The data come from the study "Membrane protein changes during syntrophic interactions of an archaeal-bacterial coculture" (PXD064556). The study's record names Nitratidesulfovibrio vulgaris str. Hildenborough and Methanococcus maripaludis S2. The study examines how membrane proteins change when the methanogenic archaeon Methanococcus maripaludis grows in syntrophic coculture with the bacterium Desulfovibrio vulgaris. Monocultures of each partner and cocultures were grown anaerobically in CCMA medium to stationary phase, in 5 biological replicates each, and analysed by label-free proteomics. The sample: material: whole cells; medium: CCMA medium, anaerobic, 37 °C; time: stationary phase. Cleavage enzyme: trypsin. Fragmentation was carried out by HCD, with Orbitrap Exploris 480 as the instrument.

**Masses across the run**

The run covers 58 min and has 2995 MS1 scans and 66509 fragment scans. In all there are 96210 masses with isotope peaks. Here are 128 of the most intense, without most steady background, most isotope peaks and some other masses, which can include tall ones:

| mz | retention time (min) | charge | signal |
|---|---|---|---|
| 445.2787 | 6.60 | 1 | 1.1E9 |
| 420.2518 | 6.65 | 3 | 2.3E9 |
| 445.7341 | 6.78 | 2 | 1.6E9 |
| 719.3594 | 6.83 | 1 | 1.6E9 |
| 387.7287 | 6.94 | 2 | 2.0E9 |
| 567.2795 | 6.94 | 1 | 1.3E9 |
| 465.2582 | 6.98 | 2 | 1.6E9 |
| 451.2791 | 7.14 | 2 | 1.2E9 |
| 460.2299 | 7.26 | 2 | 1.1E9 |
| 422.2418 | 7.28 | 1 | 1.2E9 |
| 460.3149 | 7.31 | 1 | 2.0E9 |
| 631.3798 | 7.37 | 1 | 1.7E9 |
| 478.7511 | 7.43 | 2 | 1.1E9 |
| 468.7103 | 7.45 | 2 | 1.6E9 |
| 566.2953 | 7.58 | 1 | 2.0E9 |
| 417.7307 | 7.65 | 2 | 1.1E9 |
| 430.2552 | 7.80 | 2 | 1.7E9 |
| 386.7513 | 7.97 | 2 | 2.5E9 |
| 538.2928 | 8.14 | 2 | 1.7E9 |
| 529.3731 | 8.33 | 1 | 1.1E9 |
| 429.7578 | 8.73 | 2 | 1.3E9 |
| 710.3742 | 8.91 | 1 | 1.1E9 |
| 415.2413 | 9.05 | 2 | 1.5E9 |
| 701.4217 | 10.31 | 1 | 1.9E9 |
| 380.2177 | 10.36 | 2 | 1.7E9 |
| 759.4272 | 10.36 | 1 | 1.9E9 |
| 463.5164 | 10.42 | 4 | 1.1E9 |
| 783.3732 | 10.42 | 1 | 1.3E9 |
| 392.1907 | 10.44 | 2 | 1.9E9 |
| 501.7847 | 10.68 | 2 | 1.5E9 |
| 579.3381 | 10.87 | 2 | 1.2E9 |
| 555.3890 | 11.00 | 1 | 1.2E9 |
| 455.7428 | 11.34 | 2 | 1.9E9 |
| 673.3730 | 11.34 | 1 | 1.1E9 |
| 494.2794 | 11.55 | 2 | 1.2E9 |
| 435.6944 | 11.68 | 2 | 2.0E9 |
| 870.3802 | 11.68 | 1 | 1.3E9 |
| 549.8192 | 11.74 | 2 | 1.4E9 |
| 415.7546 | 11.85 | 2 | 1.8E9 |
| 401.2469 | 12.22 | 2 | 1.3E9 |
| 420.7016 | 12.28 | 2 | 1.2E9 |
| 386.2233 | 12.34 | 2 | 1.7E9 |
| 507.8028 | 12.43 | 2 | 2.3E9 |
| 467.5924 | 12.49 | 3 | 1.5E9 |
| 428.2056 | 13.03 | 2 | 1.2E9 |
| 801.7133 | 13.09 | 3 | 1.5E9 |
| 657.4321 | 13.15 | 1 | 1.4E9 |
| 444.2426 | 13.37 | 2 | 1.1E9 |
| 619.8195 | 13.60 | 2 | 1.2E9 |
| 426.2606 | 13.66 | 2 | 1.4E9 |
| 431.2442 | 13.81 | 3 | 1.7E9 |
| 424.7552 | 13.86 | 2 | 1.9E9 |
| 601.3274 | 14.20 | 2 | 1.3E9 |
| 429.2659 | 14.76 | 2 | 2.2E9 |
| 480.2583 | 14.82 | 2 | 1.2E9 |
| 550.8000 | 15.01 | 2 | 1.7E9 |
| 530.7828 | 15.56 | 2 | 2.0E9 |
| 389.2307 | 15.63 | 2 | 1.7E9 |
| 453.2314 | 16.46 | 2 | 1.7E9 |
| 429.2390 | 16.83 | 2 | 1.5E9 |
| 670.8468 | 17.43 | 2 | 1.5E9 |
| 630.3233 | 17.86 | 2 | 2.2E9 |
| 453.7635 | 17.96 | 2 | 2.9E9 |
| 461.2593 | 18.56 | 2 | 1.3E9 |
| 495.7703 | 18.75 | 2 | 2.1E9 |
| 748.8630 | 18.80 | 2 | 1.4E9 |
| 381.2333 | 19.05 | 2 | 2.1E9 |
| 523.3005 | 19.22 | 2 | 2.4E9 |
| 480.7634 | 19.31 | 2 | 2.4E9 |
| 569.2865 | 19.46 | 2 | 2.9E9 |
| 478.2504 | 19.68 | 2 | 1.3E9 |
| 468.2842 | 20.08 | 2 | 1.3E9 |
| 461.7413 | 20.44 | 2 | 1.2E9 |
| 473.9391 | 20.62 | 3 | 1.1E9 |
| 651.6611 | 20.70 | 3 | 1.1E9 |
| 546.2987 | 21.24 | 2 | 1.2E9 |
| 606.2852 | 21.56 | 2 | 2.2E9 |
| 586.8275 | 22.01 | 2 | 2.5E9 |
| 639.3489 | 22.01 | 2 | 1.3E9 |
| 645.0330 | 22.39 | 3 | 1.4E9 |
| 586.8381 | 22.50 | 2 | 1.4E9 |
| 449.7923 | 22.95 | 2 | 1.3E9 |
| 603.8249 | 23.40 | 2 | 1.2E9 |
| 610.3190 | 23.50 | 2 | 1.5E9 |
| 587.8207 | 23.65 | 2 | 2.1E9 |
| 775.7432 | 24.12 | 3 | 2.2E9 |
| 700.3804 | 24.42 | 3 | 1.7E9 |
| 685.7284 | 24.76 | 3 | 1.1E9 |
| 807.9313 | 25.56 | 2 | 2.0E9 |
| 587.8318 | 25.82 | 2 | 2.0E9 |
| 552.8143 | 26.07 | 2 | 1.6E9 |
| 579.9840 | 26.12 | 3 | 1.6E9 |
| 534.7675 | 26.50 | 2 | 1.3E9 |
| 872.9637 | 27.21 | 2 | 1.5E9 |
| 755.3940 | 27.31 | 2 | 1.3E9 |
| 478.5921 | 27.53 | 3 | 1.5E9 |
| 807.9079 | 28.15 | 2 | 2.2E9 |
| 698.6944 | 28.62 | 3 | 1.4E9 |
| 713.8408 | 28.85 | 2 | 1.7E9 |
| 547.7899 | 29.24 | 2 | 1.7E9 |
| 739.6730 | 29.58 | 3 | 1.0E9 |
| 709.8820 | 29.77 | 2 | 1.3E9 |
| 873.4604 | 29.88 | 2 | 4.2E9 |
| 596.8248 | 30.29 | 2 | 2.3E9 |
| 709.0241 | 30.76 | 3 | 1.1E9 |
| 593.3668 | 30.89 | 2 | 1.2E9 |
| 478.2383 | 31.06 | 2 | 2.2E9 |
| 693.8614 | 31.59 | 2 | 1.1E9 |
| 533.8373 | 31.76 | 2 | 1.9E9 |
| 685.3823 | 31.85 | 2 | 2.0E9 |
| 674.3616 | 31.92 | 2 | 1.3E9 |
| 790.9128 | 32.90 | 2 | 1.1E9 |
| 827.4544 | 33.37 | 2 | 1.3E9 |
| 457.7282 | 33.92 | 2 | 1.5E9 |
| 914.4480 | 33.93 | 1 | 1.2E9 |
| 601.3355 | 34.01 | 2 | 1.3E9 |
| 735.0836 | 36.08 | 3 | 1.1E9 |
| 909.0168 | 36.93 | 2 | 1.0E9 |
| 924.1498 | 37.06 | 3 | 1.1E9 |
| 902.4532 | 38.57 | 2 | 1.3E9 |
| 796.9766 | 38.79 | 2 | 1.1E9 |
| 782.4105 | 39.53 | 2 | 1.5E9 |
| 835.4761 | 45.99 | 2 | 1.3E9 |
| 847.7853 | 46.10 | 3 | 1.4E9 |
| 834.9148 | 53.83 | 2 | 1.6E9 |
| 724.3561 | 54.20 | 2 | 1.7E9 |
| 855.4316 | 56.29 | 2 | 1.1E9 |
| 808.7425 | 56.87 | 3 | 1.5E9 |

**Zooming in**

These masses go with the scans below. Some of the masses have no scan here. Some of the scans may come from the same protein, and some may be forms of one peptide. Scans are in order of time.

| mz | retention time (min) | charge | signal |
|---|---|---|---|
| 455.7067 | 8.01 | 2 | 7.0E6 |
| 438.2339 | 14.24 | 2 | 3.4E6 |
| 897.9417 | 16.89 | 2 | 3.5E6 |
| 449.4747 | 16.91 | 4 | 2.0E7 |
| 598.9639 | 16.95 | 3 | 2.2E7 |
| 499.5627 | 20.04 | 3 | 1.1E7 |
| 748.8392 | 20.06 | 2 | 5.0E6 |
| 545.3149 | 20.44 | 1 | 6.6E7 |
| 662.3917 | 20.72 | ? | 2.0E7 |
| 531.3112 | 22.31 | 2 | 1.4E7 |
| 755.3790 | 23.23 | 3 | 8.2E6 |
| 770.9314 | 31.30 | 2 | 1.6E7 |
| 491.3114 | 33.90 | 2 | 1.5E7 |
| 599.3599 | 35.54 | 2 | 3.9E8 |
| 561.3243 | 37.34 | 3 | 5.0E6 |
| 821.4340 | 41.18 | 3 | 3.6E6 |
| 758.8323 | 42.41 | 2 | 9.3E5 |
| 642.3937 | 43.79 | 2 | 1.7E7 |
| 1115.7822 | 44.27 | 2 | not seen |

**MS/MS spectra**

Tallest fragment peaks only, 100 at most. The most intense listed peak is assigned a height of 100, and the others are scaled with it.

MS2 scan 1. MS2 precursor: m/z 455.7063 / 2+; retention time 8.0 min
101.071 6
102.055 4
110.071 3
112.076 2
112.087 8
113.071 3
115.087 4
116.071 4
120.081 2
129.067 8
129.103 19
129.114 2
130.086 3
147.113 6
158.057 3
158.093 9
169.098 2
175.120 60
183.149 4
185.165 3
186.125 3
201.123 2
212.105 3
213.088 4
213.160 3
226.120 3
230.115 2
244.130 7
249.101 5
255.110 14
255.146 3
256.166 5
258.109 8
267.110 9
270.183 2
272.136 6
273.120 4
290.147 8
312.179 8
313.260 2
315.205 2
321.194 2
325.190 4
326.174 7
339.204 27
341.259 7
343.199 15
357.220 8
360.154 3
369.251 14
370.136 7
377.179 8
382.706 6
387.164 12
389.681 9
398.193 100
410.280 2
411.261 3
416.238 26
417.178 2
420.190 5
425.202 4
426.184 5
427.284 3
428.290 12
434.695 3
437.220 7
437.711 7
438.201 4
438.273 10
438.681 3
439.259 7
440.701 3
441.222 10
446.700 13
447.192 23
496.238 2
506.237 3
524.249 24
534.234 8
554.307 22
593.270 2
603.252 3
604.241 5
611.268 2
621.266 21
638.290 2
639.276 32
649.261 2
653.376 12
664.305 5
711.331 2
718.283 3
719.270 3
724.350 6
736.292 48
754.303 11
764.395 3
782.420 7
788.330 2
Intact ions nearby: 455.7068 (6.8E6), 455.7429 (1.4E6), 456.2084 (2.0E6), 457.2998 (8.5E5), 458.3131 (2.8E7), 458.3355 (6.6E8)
Ion assignments: 175.12 -> y1 | 290.15 -> y2 | 377.18 -> y3 | 524.25 -> y4 | 639.28 -> y5 | 398.19 -> y6++ | 272.14 -> b2 | 387.16 -> b3 | 534.23 -> b4 | 621.27 -> b5 | 736.29 -> b6 | 158.09 -> y1-NH3 | 273.12 -> y2-NH3 | 360.15 -> y3-NH3 | 506.24 -> y4-H2O | 389.68 -> y6-NH3++ | 255.11 -> b2-NH3 | 370.14 -> b3-NH3 | 603.25 -> b5-H2O | 604.24 -> b5-NH3 | 718.28 -> b6-H2O | 719.27 -> b6-NH3 | 593.27 -> a5 | 446.70 -> p-H2O++ | 447.19 -> p-NH3++ | 112.09 -> immonium R-NH3 | 120.08 -> immonium F | 129.11 -> immonium R
Peptide: DRDFSDR 99%
Protein: diguanylate cyclase (DVU_1786, Q72B52, Nitratidesulfovibrio vulgaris)

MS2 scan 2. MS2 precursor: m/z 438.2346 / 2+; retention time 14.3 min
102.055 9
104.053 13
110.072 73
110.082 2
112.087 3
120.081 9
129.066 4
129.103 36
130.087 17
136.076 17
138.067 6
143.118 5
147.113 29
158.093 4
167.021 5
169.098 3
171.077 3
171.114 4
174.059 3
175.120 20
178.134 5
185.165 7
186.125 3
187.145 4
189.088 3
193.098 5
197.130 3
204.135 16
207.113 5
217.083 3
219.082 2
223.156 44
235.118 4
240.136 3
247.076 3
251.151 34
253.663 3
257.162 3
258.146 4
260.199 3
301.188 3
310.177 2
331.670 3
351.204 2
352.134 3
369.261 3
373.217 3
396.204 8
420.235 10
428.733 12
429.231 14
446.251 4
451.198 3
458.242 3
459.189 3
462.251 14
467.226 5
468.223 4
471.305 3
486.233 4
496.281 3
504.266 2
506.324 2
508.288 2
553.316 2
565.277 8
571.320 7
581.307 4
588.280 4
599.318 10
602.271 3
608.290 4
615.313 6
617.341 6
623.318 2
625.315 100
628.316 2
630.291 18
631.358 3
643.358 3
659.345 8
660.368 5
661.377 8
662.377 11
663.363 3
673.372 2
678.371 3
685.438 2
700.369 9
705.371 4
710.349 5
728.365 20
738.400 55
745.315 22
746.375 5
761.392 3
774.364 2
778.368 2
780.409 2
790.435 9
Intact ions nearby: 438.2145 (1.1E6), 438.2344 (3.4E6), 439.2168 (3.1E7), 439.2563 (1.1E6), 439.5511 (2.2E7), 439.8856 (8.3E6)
Ion assignments: 175.12 -> y1 | 462.25 -> y4 | 625.32 -> y5 | 738.40 -> y6 | 251.15 -> b2 | 158.09 -> y1-NH3 | 257.16 -> y2-NH3 | 608.29 -> y5-NH3 | 396.20 -> b3-H2O | 223.16 -> a2 | 429.23 -> p-H2O++ | 352.13 -> int(YGM) | 104.05 -> immonium M | 110.07 -> immonium H | 112.09 -> immonium R-NH3 | 136.08 -> immonium Y
Peptide: HLYGMVR 99%
Protein: Damage-control phosphatase ARMT1-like metal-binding domain-containing protein (DVU_2984, Q726X2, Nitratidesulfovibrio vulgaris)

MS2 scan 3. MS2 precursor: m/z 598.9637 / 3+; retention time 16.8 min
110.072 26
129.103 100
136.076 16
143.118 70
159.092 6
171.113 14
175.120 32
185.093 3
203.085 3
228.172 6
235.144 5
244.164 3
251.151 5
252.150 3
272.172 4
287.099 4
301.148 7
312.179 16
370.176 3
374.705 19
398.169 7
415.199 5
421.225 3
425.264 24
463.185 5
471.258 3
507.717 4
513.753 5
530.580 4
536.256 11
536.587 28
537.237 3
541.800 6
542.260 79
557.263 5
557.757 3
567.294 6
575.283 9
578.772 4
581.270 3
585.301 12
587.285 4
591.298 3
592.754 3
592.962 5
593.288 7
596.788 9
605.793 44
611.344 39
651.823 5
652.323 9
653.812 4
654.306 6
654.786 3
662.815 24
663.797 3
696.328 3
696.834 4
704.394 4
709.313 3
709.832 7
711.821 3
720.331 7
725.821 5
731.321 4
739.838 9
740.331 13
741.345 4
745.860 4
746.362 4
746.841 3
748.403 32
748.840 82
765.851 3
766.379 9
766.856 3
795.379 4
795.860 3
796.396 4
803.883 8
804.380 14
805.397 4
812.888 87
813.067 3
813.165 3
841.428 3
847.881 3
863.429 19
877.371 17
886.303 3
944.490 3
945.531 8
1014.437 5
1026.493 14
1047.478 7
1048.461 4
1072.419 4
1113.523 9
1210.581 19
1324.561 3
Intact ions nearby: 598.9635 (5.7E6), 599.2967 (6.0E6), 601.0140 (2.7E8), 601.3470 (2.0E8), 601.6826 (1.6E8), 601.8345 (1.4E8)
Ion assignments: 175.12 -> y1 | 312.18 -> y2 | 425.26 -> y3 | 611.34 -> y4 | 748.40 -> y5 | 374.71 -> y5++ | 863.43 -> y6 | 1026.49 -> y7 | 513.75 -> y7++ | 1113.52 -> y8 | 557.26 -> y8++ | 1210.58 -> y9 | 605.79 -> y9++ | 662.82 -> y10++ | 720.33 -> y11++ | 748.84 -> y12++ | 812.89 -> y13++ | 542.26 -> y13+++ | 575.28 -> y14+++ | 171.11 -> b2 | 471.26 -> b5 | 585.30 -> b6 | 1047.48 -> b10 | 596.79 -> y9-H2O++ | 653.81 -> y10-H2O++ | 654.31 -> y10-NH3++ | 711.82 -> y11-NH3++ | 739.84 -> y12-H2O++ | 740.33 -> y12-NH3++ | 803.88 -> y13-H2O++ | 804.38 -> y13-NH3++ | 567.29 -> b6-H2O | 143.12 -> a2 | 592.96 -> p-H2O+++ | 593.29 -> p-NH3+++ | 185.09 -> int(PS) | 228.17 -> int(VK) | 251.15 -> int(LH) | 287.10 -> int(GDN) | 463.19 -> int(PSYD) | 110.07 -> immonium H | 136.08 -> immonium Y | 159.09 -> immonium W
Peptide: AVKGDNPSYDHWLHR 99%
Protein: Branched-chain-amino-acid aminotransferase (ilvE, Q725L6, Nitratidesulfovibrio vulgaris)

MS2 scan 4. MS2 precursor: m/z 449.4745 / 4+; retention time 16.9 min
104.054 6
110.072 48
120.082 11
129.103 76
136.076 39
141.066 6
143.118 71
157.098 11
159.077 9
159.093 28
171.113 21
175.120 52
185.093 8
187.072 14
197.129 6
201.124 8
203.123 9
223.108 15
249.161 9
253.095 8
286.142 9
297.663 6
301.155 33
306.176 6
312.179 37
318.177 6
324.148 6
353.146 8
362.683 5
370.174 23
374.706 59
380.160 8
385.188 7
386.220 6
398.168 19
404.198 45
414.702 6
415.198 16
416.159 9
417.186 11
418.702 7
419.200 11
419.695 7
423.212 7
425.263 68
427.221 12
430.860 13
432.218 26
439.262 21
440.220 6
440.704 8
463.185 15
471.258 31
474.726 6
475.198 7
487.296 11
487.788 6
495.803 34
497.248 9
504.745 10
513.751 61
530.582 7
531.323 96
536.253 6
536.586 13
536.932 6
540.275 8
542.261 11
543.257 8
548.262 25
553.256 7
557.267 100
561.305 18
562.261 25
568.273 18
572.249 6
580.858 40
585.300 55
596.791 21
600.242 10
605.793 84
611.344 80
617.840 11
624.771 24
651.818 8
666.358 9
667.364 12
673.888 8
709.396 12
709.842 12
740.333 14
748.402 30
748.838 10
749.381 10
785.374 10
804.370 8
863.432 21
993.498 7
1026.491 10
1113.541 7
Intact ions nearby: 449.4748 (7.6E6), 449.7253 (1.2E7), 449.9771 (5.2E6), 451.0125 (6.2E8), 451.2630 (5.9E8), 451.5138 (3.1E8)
The same neutral mass as scan 3, in a different charge state and at about the same time. Recurring here: scan 3's y5++, y6, y7, y7++, y8++, y9++, y12++ and y13+++.
Ion assignments: 175.12 -> y1 | 312.18 -> y2 | 425.26 -> y3 | 611.34 -> y4 | 306.18 -> y4++ | 748.40 -> y5 | 374.71 -> y5++ | 863.43 -> y6 | 432.22 -> y6++ | 1026.49 -> y7 | 513.75 -> y7++ | 557.27 -> y8++ | 605.79 -> y9++ | 404.20 -> y9+++ | 748.84 -> y12++ | 542.26 -> y13+++ | 171.11 -> b2 | 471.26 -> b5 | 585.30 -> b6 | 297.66 -> y4-NH3++ | 423.21 -> y6-H2O++ | 504.75 -> y7-H2O++ | 548.26 -> y8-H2O++ | 596.79 -> y9-H2O++ | 740.33 -> y12-NH3++ | 804.37 -> y13-NH3++ | 568.27 -> b6-NH3 | 143.12 -> a2 | 157.10 -> int(PS-CO) | 185.09 -> int(PS) | 253.10 -> int(DH) | 324.15 -> int(HW) | 415.20 -> int(KGDN) | 416.16 -> int(YDH) | 463.19 -> int(PSYD) | 600.24 -> int(PSYDH) | 110.07 -> immonium H | 136.08 -> immonium Y | 159.09 -> immonium W
Peptide: AVKGDNPSYDHWLHR 99%
Protein: Branched-chain-amino-acid aminotransferase (ilvE, Q725L6, Nitratidesulfovibrio vulgaris)

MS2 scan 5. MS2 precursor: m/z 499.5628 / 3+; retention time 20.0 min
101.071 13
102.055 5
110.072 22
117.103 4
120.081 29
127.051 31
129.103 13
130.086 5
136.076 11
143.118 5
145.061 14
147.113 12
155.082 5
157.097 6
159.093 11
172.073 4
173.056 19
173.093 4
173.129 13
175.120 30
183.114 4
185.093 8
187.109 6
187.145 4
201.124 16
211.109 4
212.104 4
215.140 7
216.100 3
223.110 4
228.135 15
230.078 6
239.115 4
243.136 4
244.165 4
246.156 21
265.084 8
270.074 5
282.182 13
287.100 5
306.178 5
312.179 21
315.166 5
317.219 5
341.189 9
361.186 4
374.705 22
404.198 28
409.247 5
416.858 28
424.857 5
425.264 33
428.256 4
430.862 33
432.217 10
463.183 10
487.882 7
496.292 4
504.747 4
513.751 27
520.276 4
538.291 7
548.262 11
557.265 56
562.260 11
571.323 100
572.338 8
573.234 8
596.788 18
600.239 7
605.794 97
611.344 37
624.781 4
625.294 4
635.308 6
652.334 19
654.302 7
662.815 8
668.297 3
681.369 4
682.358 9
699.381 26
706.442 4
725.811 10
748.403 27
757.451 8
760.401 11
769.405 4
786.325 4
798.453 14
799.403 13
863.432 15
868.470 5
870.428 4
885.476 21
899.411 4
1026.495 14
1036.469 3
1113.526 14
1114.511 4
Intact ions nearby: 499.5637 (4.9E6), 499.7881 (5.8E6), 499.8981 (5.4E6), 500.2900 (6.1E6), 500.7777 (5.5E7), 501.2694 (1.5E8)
Against scan 4, this peptide measures about 298.20 Da lighter. The peaks in common include that scan's y5++, y6, y6++, y7, y7++, y8++, y9++ and y9+++. Shifted by that mass: scan 4's b5 to 173.06 (b2 here), b6 to 287.10 (b3 here).
Ion assignments: 175.12 -> y1 | 312.18 -> y2 | 425.26 -> y3 | 611.34 -> y4 | 306.18 -> y4++ | 748.40 -> y5 | 374.71 -> y5++ | 863.43 -> y6 | 432.22 -> y6++ | 1026.50 -> y7 | 513.75 -> y7++ | 1113.53 -> y8 | 557.27 -> y8++ | 605.79 -> y9++ | 404.20 -> y9+++ | 662.82 -> y10++ | 173.06 -> b2 | 287.10 -> b3 | 504.75 -> y7-H2O++ | 548.26 -> y8-H2O++ | 596.79 -> y9-H2O++ | 654.30 -> y10-NH3++ | 270.07 -> b3-NH3 | 145.06 -> a2 | 157.10 -> int(PS-CO) | 185.09 -> int(PS) | 212.10 -> int(NP) | 230.08 -> int(DN) | 463.18 -> int(PSYD) | 786.33 -> int(PSYDHW) | 110.07 -> immonium H | 136.08 -> immonium Y | 159.09 -> immonium W
Peptide: GDNPSYDHWLHR 99%
Protein: Branched-chain-amino-acid aminotransferase (ilvE, Q725L6, Nitratidesulfovibrio vulgaris)
Likely also present: EAFNEYVK, 2+, precursor 500.25. Ions: 147.11 -> y1 | 409.25 -> y3 | 538.29 -> y4 | 652.33 -> y5 | 799.40 -> y6

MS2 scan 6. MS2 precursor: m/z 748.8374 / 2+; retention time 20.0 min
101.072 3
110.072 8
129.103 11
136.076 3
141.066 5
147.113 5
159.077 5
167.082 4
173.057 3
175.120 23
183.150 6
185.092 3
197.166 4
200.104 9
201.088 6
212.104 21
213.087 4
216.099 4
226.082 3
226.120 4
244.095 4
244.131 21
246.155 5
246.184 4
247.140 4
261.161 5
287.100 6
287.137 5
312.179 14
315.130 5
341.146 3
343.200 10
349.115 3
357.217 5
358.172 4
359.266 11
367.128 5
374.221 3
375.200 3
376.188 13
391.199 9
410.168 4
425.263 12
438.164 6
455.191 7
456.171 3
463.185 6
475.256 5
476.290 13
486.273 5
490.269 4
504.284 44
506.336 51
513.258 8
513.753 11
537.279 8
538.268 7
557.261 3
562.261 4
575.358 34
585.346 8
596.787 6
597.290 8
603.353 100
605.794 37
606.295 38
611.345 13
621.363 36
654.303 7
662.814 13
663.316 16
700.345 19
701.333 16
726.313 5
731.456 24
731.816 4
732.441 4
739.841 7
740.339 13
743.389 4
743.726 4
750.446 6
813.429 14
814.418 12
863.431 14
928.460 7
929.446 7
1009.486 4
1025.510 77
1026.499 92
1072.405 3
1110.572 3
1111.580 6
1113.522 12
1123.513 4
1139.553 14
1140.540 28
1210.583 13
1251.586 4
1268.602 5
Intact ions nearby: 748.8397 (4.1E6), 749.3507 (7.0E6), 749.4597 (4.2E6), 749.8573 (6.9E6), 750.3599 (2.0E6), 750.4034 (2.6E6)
The same neutral mass as scan 5, at another charge and at about the same time. Recurring here: scan 5's y4, y6, y7, y7++, y8, y8++, y9++ and y10++.
Ion assignments: 175.12 -> y1 | 312.18 -> y2 | 425.26 -> y3 | 611.35 -> y4 | 863.43 -> y6 | 1026.50 -> y7 | 513.75 -> y7++ | 1113.52 -> y8 | 557.26 -> y8++ | 1210.58 -> y9 | 605.79 -> y9++ | 662.81 -> y10++ | 173.06 -> b2 | 287.10 -> b3 | 1072.41 -> b9 | 596.79 -> y9-H2O++ | 654.30 -> y10-NH3++ | 367.13 -> b4-NH3 | 739.84 -> p-H2O++ | 463.19 -> int(PSYD) | 110.07 -> immonium H | 136.08 -> immonium Y | 597.29 -> y9-H2O++ M+1 | 606.30 -> y9++ M+1 | 663.32 -> y10++ M+1
Peptide: GDNPSYDHWLHR 99%
Protein: Branched-chain-amino-acid aminotransferase (ilvE, Q725L6, Nitratidesulfovibrio vulgaris)

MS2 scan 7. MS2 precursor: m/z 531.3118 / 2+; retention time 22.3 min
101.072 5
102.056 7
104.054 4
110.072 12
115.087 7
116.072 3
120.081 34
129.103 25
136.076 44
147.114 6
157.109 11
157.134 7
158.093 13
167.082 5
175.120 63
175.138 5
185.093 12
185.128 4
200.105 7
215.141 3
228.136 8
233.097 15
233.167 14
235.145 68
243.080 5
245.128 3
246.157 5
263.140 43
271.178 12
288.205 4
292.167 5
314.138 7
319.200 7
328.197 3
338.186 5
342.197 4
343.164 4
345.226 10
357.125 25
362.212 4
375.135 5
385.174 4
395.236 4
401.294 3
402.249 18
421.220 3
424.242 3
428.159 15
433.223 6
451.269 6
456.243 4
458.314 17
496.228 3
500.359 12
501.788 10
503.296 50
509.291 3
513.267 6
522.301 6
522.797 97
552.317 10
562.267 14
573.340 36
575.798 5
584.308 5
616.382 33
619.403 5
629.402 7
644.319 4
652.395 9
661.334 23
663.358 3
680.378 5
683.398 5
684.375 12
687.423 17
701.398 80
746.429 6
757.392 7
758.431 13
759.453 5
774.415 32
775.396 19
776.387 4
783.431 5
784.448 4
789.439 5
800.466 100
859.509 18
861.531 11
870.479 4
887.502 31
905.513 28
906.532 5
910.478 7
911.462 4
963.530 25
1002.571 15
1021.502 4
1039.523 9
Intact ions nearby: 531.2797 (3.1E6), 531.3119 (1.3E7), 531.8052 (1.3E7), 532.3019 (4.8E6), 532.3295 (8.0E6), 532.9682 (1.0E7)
Ion assignments: 175.12 -> y1 | 288.21 -> y2 | 500.36 -> y4 | 629.40 -> y5 | 905.51 -> y7 | 433.22 -> b3 | 562.27 -> b4 | 661.33 -> b5 | 774.42 -> b6 | 887.50 -> b7 | 157.11 -> y1-H2O | 158.09 -> y1-NH3 | 271.18 -> y2-NH3 | 757.39 -> b6-NH3 | 870.48 -> b7-NH3 | 746.43 -> a6 | 859.51 -> a7 | 522.30 -> p-H2O++ | 522.80 -> p-NH3++ | 102.06 -> immonium E | 120.08 -> immonium F
Peptide: RFEEVLLR 99%
Protein: diguanylate cyclase (DVU_1786, Q72B52, Nitratidesulfovibrio vulgaris)
Likely also present: EMNALTGGLR, 2+, precursor 531.28. Ions: 345.23 -> y3 | 375.14 -> b3 | 402.25 -> y4 | 503.30 -> y5 | 616.38 -> y6 | 687.42 -> y7

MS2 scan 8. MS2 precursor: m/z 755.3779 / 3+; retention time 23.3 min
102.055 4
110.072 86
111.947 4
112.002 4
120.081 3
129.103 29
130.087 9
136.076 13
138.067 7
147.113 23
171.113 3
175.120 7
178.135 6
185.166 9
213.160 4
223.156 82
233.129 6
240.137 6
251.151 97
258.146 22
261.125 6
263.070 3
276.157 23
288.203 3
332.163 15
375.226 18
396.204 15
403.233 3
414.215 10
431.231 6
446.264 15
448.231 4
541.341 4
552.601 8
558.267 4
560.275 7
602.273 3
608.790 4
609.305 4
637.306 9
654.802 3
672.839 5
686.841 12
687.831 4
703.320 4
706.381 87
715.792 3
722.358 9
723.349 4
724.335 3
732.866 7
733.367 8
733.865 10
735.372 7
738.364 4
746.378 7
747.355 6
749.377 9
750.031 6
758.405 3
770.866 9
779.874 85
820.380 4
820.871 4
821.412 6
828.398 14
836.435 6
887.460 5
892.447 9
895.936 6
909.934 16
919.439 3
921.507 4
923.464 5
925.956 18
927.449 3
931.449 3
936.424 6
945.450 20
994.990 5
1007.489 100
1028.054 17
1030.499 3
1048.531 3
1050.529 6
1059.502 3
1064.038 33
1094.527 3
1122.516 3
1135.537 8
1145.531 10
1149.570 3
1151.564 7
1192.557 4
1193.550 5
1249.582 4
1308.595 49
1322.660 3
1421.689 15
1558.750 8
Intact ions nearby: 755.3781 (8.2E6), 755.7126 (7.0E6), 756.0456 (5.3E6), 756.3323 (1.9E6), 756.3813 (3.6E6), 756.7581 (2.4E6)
Ion assignments: 147.11 -> y1 | 276.16 -> y2 | 375.23 -> y3 | 446.26 -> y4 | 706.38 -> y6 | 821.41 -> y7 | 892.45 -> y8 | 1048.53 -> y10 | 925.96 -> y17++ | 1007.49 -> y18++ | 1064.04 -> y19++ | 251.15 -> b2 | 414.22 -> b3 | 602.27 -> b5 | 558.27 -> b9++ | 608.79 -> b10++ | 637.31 -> b11++ | 686.84 -> b12++ | 722.36 -> b13++ | 1558.75 -> b14 | 779.87 -> b14++ | 828.40 -> b15++ | 909.93 -> b16++ | 945.45 -> b17++ | 994.99 -> b18++ | 1059.50 -> b19++ | 129.10 -> y1-H2O | 130.09 -> y1-NH3 | 258.15 -> y2-H2O | 396.20 -> b3-H2O | 770.87 -> b14-H2O++ | 223.16 -> a2 | 749.38 -> p-H2O+++ | 171.11 -> int(VA) | 233.13 -> int(PY-CO) | 261.13 -> int(PY) | 332.16 -> int(PYA) | 431.23 -> int(PYAV) | 560.28 -> int(PYAVE) | 102.06 -> immonium E | 110.07 -> immonium H | 136.08 -> immonium Y
Peptide: HLYGMVREETGVADPYAVEK 99%
Protein: Damage-control phosphatase ARMT1-like metal-binding domain-containing protein (DVU_2984, Q726X2, Nitratidesulfovibrio vulgaris)

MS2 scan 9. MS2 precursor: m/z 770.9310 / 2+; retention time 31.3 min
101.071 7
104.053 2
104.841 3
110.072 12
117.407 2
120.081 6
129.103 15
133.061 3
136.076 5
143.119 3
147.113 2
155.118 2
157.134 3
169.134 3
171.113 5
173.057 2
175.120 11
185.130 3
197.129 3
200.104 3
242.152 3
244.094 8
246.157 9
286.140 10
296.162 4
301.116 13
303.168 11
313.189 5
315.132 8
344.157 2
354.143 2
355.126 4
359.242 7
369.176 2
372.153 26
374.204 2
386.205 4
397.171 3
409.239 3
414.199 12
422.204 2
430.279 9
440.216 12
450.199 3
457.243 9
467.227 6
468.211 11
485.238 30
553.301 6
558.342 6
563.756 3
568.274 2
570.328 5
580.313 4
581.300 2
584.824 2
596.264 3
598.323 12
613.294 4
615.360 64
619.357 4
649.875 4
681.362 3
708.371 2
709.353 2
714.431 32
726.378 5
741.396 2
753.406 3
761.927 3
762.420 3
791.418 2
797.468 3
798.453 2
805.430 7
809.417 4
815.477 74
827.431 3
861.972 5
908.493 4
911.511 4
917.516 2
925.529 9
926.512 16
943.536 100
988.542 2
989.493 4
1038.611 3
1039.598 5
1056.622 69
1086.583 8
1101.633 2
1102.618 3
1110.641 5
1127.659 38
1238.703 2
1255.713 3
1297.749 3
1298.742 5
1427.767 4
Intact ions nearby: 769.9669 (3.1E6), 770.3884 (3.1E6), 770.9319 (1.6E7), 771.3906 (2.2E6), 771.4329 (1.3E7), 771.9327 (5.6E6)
Ion assignments: 175.12 -> y1 | 246.16 -> y2 | 359.24 -> y3 | 430.28 -> y4 | 558.34 -> y5 | 615.36 -> y6 | 714.43 -> y7 | 815.48 -> y8 | 943.54 -> y9 | 1056.62 -> y10 | 1127.66 -> y11 | 1255.71 -> y12 | 1427.77 -> y14 | 171.11 -> b2 | 286.14 -> b3 | 414.20 -> b4 | 485.24 -> b5 | 598.32 -> b6 | 726.38 -> b7 | 827.43 -> b8 | 797.47 -> y8-H2O | 798.45 -> y8-NH3 | 925.53 -> y9-H2O | 1038.61 -> y10-H2O | 1039.60 -> y10-NH3 | 1110.64 -> y11-NH3 | 619.36 -> y12-H2O++ | 397.17 -> b4-NH3 | 467.23 -> b5-H2O | 468.21 -> b5-NH3 | 580.31 -> b6-H2O | 581.30 -> b6-NH3 | 708.37 -> b7-H2O | 709.35 -> b7-NH3 | 809.42 -> b8-H2O | 908.49 -> b9-H2O | 143.12 -> a2 | 386.21 -> a4 | 457.24 -> a5 | 570.33 -> a6 | 761.93 -> p-H2O++ | 762.42 -> p-NH3++ | 157.13 -> int(AL-CO) | 173.06 -> int(GD) | 185.13 -> int(AL) | 200.10 -> int(QA) | 242.15 -> int(LQ) | 244.09 -> int(DQ) | 301.12 -> int(GDQ) | 313.19 -> int(QAL) | 315.13 -> int(DQA) | 372.15 -> int(GDQA) | 101.07 -> immonium Q
Peptide: IGDQALQTVGQALAR 99%
Protein: diguanylate cyclase (DVU_1786, Q72B52, Nitratidesulfovibrio vulgaris)

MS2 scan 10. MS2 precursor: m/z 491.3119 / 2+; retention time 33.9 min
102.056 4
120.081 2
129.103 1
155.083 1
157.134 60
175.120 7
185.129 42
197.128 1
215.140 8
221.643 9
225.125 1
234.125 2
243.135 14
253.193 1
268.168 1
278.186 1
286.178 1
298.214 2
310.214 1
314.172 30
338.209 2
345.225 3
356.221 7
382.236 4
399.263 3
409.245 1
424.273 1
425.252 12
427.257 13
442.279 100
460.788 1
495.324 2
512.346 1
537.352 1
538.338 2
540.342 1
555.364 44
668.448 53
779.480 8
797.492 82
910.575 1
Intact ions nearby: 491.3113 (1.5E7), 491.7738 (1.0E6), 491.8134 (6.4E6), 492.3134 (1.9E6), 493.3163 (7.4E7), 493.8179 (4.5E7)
Ion assignments: 175.12 -> y1 | 345.23 -> y3 | 442.28 -> y4 | 221.64 -> y4++ | 555.36 -> y5 | 278.19 -> y5++ | 668.45 -> y6 | 797.49 -> y7 | 910.58 -> y8 | 185.13 -> b2 | 314.17 -> b3 | 427.26 -> b4 | 540.34 -> b5 | 425.25 -> y4-NH3 | 538.34 -> y5-NH3 | 779.48 -> y7-H2O | 409.25 -> b4-H2O | 157.13 -> a2 | 286.18 -> a3 | 399.26 -> a4 | 512.35 -> a5 | 155.08 -> int(PG) | 215.14 -> int(LE-CO) | 225.13 -> int(LE-H2O) | 243.14 -> int(LE) | 268.17 -> int(LPG) | 338.21 -> int(LEL-H2O) | 356.22 -> int(LEL) | 102.06 -> immonium E
Peptide: ALELLPGLR 99%
Protein: Damage-control phosphatase ARMT1-like metal-binding domain-containing protein (DVU_2984, Q726X2, Nitratidesulfovibrio vulgaris)

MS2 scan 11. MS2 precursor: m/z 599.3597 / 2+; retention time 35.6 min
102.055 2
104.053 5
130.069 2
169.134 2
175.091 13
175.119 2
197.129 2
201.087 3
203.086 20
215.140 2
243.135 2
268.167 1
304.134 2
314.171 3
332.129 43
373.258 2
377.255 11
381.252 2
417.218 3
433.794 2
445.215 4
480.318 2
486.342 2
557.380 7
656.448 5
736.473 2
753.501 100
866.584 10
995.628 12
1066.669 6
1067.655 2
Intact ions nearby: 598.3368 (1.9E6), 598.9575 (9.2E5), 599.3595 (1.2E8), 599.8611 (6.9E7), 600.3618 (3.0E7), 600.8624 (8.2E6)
Ion assignments: none
Peptide: no peptide assigned

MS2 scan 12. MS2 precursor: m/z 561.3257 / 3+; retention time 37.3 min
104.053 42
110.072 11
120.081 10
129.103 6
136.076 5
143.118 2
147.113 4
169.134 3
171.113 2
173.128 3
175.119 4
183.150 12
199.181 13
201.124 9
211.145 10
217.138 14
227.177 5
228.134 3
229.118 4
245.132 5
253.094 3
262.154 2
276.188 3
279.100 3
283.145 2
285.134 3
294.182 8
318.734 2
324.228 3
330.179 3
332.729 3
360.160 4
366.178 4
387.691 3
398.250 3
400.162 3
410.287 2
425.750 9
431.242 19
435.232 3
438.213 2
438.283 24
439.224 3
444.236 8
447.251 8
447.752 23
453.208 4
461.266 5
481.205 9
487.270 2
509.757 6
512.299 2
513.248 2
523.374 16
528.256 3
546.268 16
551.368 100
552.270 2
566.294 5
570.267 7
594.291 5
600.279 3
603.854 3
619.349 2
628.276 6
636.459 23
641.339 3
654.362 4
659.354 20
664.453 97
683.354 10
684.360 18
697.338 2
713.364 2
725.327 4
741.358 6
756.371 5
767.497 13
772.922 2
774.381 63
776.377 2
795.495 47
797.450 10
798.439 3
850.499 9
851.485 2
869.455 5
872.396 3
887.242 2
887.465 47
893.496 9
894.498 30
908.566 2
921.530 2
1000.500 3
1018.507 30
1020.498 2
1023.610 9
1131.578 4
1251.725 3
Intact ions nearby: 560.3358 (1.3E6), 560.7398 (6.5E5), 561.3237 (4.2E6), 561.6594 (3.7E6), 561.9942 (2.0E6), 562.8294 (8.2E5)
Ion assignments: 147.11 -> y1 | 294.18 -> y2 | 431.24 -> y3 | 546.27 -> y4 | 659.35 -> y5 | 330.18 -> y5++ | 774.38 -> y6 | 387.69 -> y6++ | 887.47 -> y7 | 444.24 -> y7++ | 1018.51 -> y8 | 509.76 -> y8++ | 566.29 -> y9++ | 438.28 -> b4 | 551.37 -> b5 | 276.19 -> b5++ | 664.45 -> b6 | 332.73 -> b6++ | 795.50 -> b7 | 398.25 -> b7++ | 1023.61 -> b9 | 1251.73 -> b11 | 129.10 -> y1-H2O | 528.26 -> y4-H2O | 641.34 -> y5-H2O | 756.37 -> y6-H2O | 869.46 -> y7-H2O | 435.23 -> y7-H2O++ | 1000.50 -> y8-H2O | 175.12 -> b3-H2O++ | 410.29 -> a4 | 523.37 -> a5 | 636.46 -> a6 | 767.50 -> a7 | 183.15 -> int(PL-CO) | 199.18 -> int(LI-CO) | 201.12 -> int(LD-CO) | 211.15 -> int(PL) | 217.14 -> int(IM-CO) | 227.18 -> int(LI) | 229.12 -> int(LD) | 245.13 -> int(IM) | 253.09 -> int(DH) | 285.13 -> int(HF) | 360.16 -> int(MLD) | 366.18 -> int(IDH) | 400.16 -> int(DHF) | 481.21 -> int(DIDH) | 513.25 -> int(IDHF) | 104.05 -> immonium M | 110.07 -> immonium H | 120.08 -> immonium F
Peptide: RPLALIMLDIDHFK 99%
Protein: diguanylate cyclase (DVU_1786, Q72B52, Nitratidesulfovibrio vulgaris)

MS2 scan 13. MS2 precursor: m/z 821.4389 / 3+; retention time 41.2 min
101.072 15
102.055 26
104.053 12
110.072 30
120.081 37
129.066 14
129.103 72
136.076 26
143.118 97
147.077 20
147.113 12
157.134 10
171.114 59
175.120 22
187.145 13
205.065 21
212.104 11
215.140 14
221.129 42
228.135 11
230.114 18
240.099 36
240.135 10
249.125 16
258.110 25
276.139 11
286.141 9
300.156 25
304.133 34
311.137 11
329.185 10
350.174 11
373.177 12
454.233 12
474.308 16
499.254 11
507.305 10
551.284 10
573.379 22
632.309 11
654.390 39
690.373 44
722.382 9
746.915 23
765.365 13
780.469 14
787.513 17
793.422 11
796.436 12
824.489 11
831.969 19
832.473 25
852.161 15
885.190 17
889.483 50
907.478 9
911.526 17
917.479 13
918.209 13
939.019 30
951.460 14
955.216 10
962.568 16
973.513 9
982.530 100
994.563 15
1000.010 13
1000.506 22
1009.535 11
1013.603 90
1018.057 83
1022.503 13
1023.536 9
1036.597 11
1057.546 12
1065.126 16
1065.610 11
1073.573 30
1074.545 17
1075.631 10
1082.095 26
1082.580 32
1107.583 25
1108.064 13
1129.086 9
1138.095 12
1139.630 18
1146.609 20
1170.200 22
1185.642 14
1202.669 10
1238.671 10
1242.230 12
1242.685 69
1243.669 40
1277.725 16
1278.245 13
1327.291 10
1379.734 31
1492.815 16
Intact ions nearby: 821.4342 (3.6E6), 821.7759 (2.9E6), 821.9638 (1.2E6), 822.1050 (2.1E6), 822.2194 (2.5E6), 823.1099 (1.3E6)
Ion assignments: 175.12 -> y1 | 474.31 -> y4 | 573.38 -> y5 | 787.51 -> y7 | 1013.60 -> y9 | 507.31 -> y9++ | 1185.64 -> y11 | 1242.69 -> y12 | 1379.73 -> y13 | 690.37 -> y13++ | 1492.82 -> y14 | 746.92 -> y14++ | 796.44 -> y15++ | 831.97 -> y16++ | 889.48 -> y17++ | 939.02 -> y18++ | 982.53 -> y19++ | 1018.06 -> y20++ | 1082.10 -> y21++ | 1146.61 -> y22++ | 171.11 -> b2 | 300.16 -> b3 | 499.25 -> b5 | 973.51 -> y19-H2O++ | 1009.54 -> y20-NH3++ | 1073.57 -> y21-NH3++ | 1138.10 -> y22-NH3++ | 765.37 -> b16-NH3++ | 143.12 -> a2 | 187.15 -> int(TI-CO) | 215.14 -> int(TI) | 230.11 -> int(EQ-CO) | 240.10 -> int(EQ-H2O) | 258.11 -> int(EQ) | 286.14 -> int(VDA) | 373.18 -> int(ASVD) | 101.07 -> immonium Q | 102.06 -> immonium E | 110.07 -> immonium H | 832.47 -> y16++ M+1
Peptide: GLEQASVDAVLHGGDPETIVSVLR 99%
Protein: diguanylate cyclase (DVU_1786, Q72B52, Nitratidesulfovibrio vulgaris)

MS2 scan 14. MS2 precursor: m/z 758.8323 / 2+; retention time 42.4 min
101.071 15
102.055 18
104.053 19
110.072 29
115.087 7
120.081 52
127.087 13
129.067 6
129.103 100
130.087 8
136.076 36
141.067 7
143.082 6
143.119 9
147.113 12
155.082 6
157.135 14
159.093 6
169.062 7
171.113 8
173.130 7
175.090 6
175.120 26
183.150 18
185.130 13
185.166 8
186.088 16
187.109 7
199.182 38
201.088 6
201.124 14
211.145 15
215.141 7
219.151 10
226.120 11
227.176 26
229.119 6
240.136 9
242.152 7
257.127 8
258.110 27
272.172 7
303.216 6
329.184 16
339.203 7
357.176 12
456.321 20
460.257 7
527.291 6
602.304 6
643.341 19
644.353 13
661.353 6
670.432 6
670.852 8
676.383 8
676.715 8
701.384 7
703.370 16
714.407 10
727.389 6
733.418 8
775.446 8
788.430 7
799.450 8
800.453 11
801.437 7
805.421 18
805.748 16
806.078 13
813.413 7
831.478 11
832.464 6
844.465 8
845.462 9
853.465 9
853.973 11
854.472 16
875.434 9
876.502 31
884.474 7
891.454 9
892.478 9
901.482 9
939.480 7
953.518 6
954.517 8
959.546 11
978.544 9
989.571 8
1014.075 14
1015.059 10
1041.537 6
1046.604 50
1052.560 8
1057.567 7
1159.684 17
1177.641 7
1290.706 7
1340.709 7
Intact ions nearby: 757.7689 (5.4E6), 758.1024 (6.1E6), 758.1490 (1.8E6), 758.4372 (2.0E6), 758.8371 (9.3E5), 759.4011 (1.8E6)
Ion assignments: none
Peptide: no confident match

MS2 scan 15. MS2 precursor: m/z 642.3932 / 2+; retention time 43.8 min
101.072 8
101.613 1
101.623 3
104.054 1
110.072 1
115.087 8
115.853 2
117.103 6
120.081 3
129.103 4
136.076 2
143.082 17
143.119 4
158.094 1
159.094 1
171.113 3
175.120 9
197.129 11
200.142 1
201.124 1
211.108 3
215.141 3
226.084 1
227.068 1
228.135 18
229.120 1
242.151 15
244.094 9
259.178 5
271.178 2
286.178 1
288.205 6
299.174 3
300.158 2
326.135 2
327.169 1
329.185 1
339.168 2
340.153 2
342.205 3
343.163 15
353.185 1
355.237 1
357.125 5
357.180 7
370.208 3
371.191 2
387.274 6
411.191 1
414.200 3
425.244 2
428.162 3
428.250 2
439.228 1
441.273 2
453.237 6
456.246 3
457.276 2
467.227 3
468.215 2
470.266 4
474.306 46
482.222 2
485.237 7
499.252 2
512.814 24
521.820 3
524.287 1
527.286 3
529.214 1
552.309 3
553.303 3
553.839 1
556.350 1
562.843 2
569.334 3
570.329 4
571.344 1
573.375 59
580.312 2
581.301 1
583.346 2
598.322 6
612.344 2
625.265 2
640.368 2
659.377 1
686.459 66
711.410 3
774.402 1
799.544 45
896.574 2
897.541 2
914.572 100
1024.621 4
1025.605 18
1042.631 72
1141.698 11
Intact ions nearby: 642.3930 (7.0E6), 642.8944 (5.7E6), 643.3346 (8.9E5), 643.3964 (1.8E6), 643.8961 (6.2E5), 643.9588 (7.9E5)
Ion assignments: 175.12 -> y1 | 288.21 -> y2 | 387.27 -> y3 | 474.31 -> y4 | 573.38 -> y5 | 686.46 -> y6 | 799.54 -> y7 | 914.57 -> y8 | 1042.63 -> y9 | 521.82 -> y9++ | 1141.70 -> y10 | 143.08 -> b2 | 242.15 -> b3 | 370.21 -> b4 | 485.24 -> b5 | 598.32 -> b6 | 711.41 -> b7 | 158.09 -> y1-NH3 | 271.18 -> y2-NH3 | 457.28 -> y4-NH3 | 556.35 -> y5-NH3 | 897.54 -> y8-NH3 | 1024.62 -> y9-H2O | 1025.61 -> y9-NH3 | 512.81 -> y9-H2O++ | 562.84 -> y10-NH3++ | 353.19 -> b4-NH3 | 467.23 -> b5-H2O | 468.22 -> b5-NH3 | 580.31 -> b6-H2O | 581.30 -> b6-NH3 | 115.09 -> a2 | 570.33 -> a6 | 143.12 -> int(AV-CO) | 171.11 -> int(AV) | 200.14 -> int(VQ-CO) | 201.12 -> int(DL-CO) | 228.14 -> int(VQ) | 229.12 -> int(DL) | 244.09 -> int(QD) | 286.18 -> int(VSV) | 299.17 -> int(AVQ) | 342.21 -> int(DLL) | 343.16 -> int(VQD) | 357.18 -> int(QDL) | 414.20 -> int(AVQD) | 441.27 -> int(DLLV) | 456.25 -> int(VQDL) | 470.27 -> int(QDLL) | 101.07 -> immonium Q
Peptide: AAVQDLLVSVLR 99%
Protein: diguanylate cyclase (DVU_1786, Q72B52, Nitratidesulfovibrio vulgaris)

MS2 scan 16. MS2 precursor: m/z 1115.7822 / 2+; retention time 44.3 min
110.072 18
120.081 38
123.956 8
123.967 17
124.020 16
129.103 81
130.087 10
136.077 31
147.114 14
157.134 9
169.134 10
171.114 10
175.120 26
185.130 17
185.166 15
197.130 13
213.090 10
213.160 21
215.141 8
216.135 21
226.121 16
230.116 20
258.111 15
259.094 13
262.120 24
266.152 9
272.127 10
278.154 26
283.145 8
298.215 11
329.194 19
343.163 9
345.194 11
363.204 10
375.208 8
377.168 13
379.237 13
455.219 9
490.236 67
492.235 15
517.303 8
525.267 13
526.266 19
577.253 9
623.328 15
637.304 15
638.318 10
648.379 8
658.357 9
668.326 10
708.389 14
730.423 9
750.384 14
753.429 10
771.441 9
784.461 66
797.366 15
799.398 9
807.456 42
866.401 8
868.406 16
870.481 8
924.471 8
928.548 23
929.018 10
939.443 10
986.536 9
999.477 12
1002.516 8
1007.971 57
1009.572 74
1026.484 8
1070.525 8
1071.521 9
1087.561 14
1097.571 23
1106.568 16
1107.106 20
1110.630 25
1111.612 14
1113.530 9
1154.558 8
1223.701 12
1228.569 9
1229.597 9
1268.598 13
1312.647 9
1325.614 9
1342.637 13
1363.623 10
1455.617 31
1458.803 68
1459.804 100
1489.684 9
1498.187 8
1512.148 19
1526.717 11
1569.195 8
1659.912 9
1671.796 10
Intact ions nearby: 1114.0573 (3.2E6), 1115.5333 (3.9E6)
Ion assignments: none
Peptide: none found

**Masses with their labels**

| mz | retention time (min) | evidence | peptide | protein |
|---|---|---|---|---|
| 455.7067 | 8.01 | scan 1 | DRDFSDR | diguanylate cyclase (Q72B52) |
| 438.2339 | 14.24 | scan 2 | HLYGMVR | Damage-control phosphatase ARMT1-like metal-binding domain-containing protein (Q726X2) |
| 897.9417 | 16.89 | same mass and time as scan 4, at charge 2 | AVKGDNPSYDHWLHR | ilvE |
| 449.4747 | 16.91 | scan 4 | AVKGDNPSYDHWLHR | ilvE |
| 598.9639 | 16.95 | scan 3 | AVKGDNPSYDHWLHR | ilvE |
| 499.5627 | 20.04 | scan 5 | GDNPSYDHWLHR | ilvE |
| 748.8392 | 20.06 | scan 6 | GDNPSYDHWLHR | ilvE |
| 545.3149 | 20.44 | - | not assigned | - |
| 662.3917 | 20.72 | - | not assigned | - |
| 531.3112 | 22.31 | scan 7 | RFEEVLLR | diguanylate cyclase (Q72B52) |
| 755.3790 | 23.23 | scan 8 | HLYGMVREETGVADPYAVEK | Damage-control phosphatase ARMT1-like metal-binding domain-containing protein (Q726X2) |
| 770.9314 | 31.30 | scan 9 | IGDQALQTVGQALAR | diguanylate cyclase (Q72B52) |
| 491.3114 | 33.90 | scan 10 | ALELLPGLR | Damage-control phosphatase ARMT1-like metal-binding domain-containing protein (Q726X2) |
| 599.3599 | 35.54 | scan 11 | not assigned | - |
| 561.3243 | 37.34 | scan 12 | RPLALIMLDIDHFK | diguanylate cyclase (Q72B52) |
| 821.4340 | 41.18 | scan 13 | GLEQASVDAVLHGGDPETIVSVLR | diguanylate cyclase (Q72B52) |
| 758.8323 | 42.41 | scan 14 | not assigned | - |
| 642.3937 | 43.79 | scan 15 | AAVQDLLVSVLR | diguanylate cyclase (Q72B52) |
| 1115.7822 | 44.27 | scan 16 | not assigned | - |

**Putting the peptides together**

- Scans 1, 7, 9, 12, 13 and 15: 6 peptides of diguanylate cyclase (DVU_1786, Q72B52, Nitratidesulfovibrio vulgaris). These scans cover residues 60-86, 126-149, 200-213 and 223-237 of its 352 residues.
- Scans 2, 8 and 10: 3 peptides of Damage-control phosphatase ARMT1-like metal-binding domain-containing protein (DVU_2984, Q726X2, Nitratidesulfovibrio vulgaris). These scans cover residues 107-126 and 133-141 of its 335 residues.
- Scans 3, 4, 5 and 6: 2 peptides of Branched-chain-amino-acid aminotransferase (ilvE, Q725L6, Nitratidesulfovibrio vulgaris). These scans cover residues 292-306 of its 309 residues.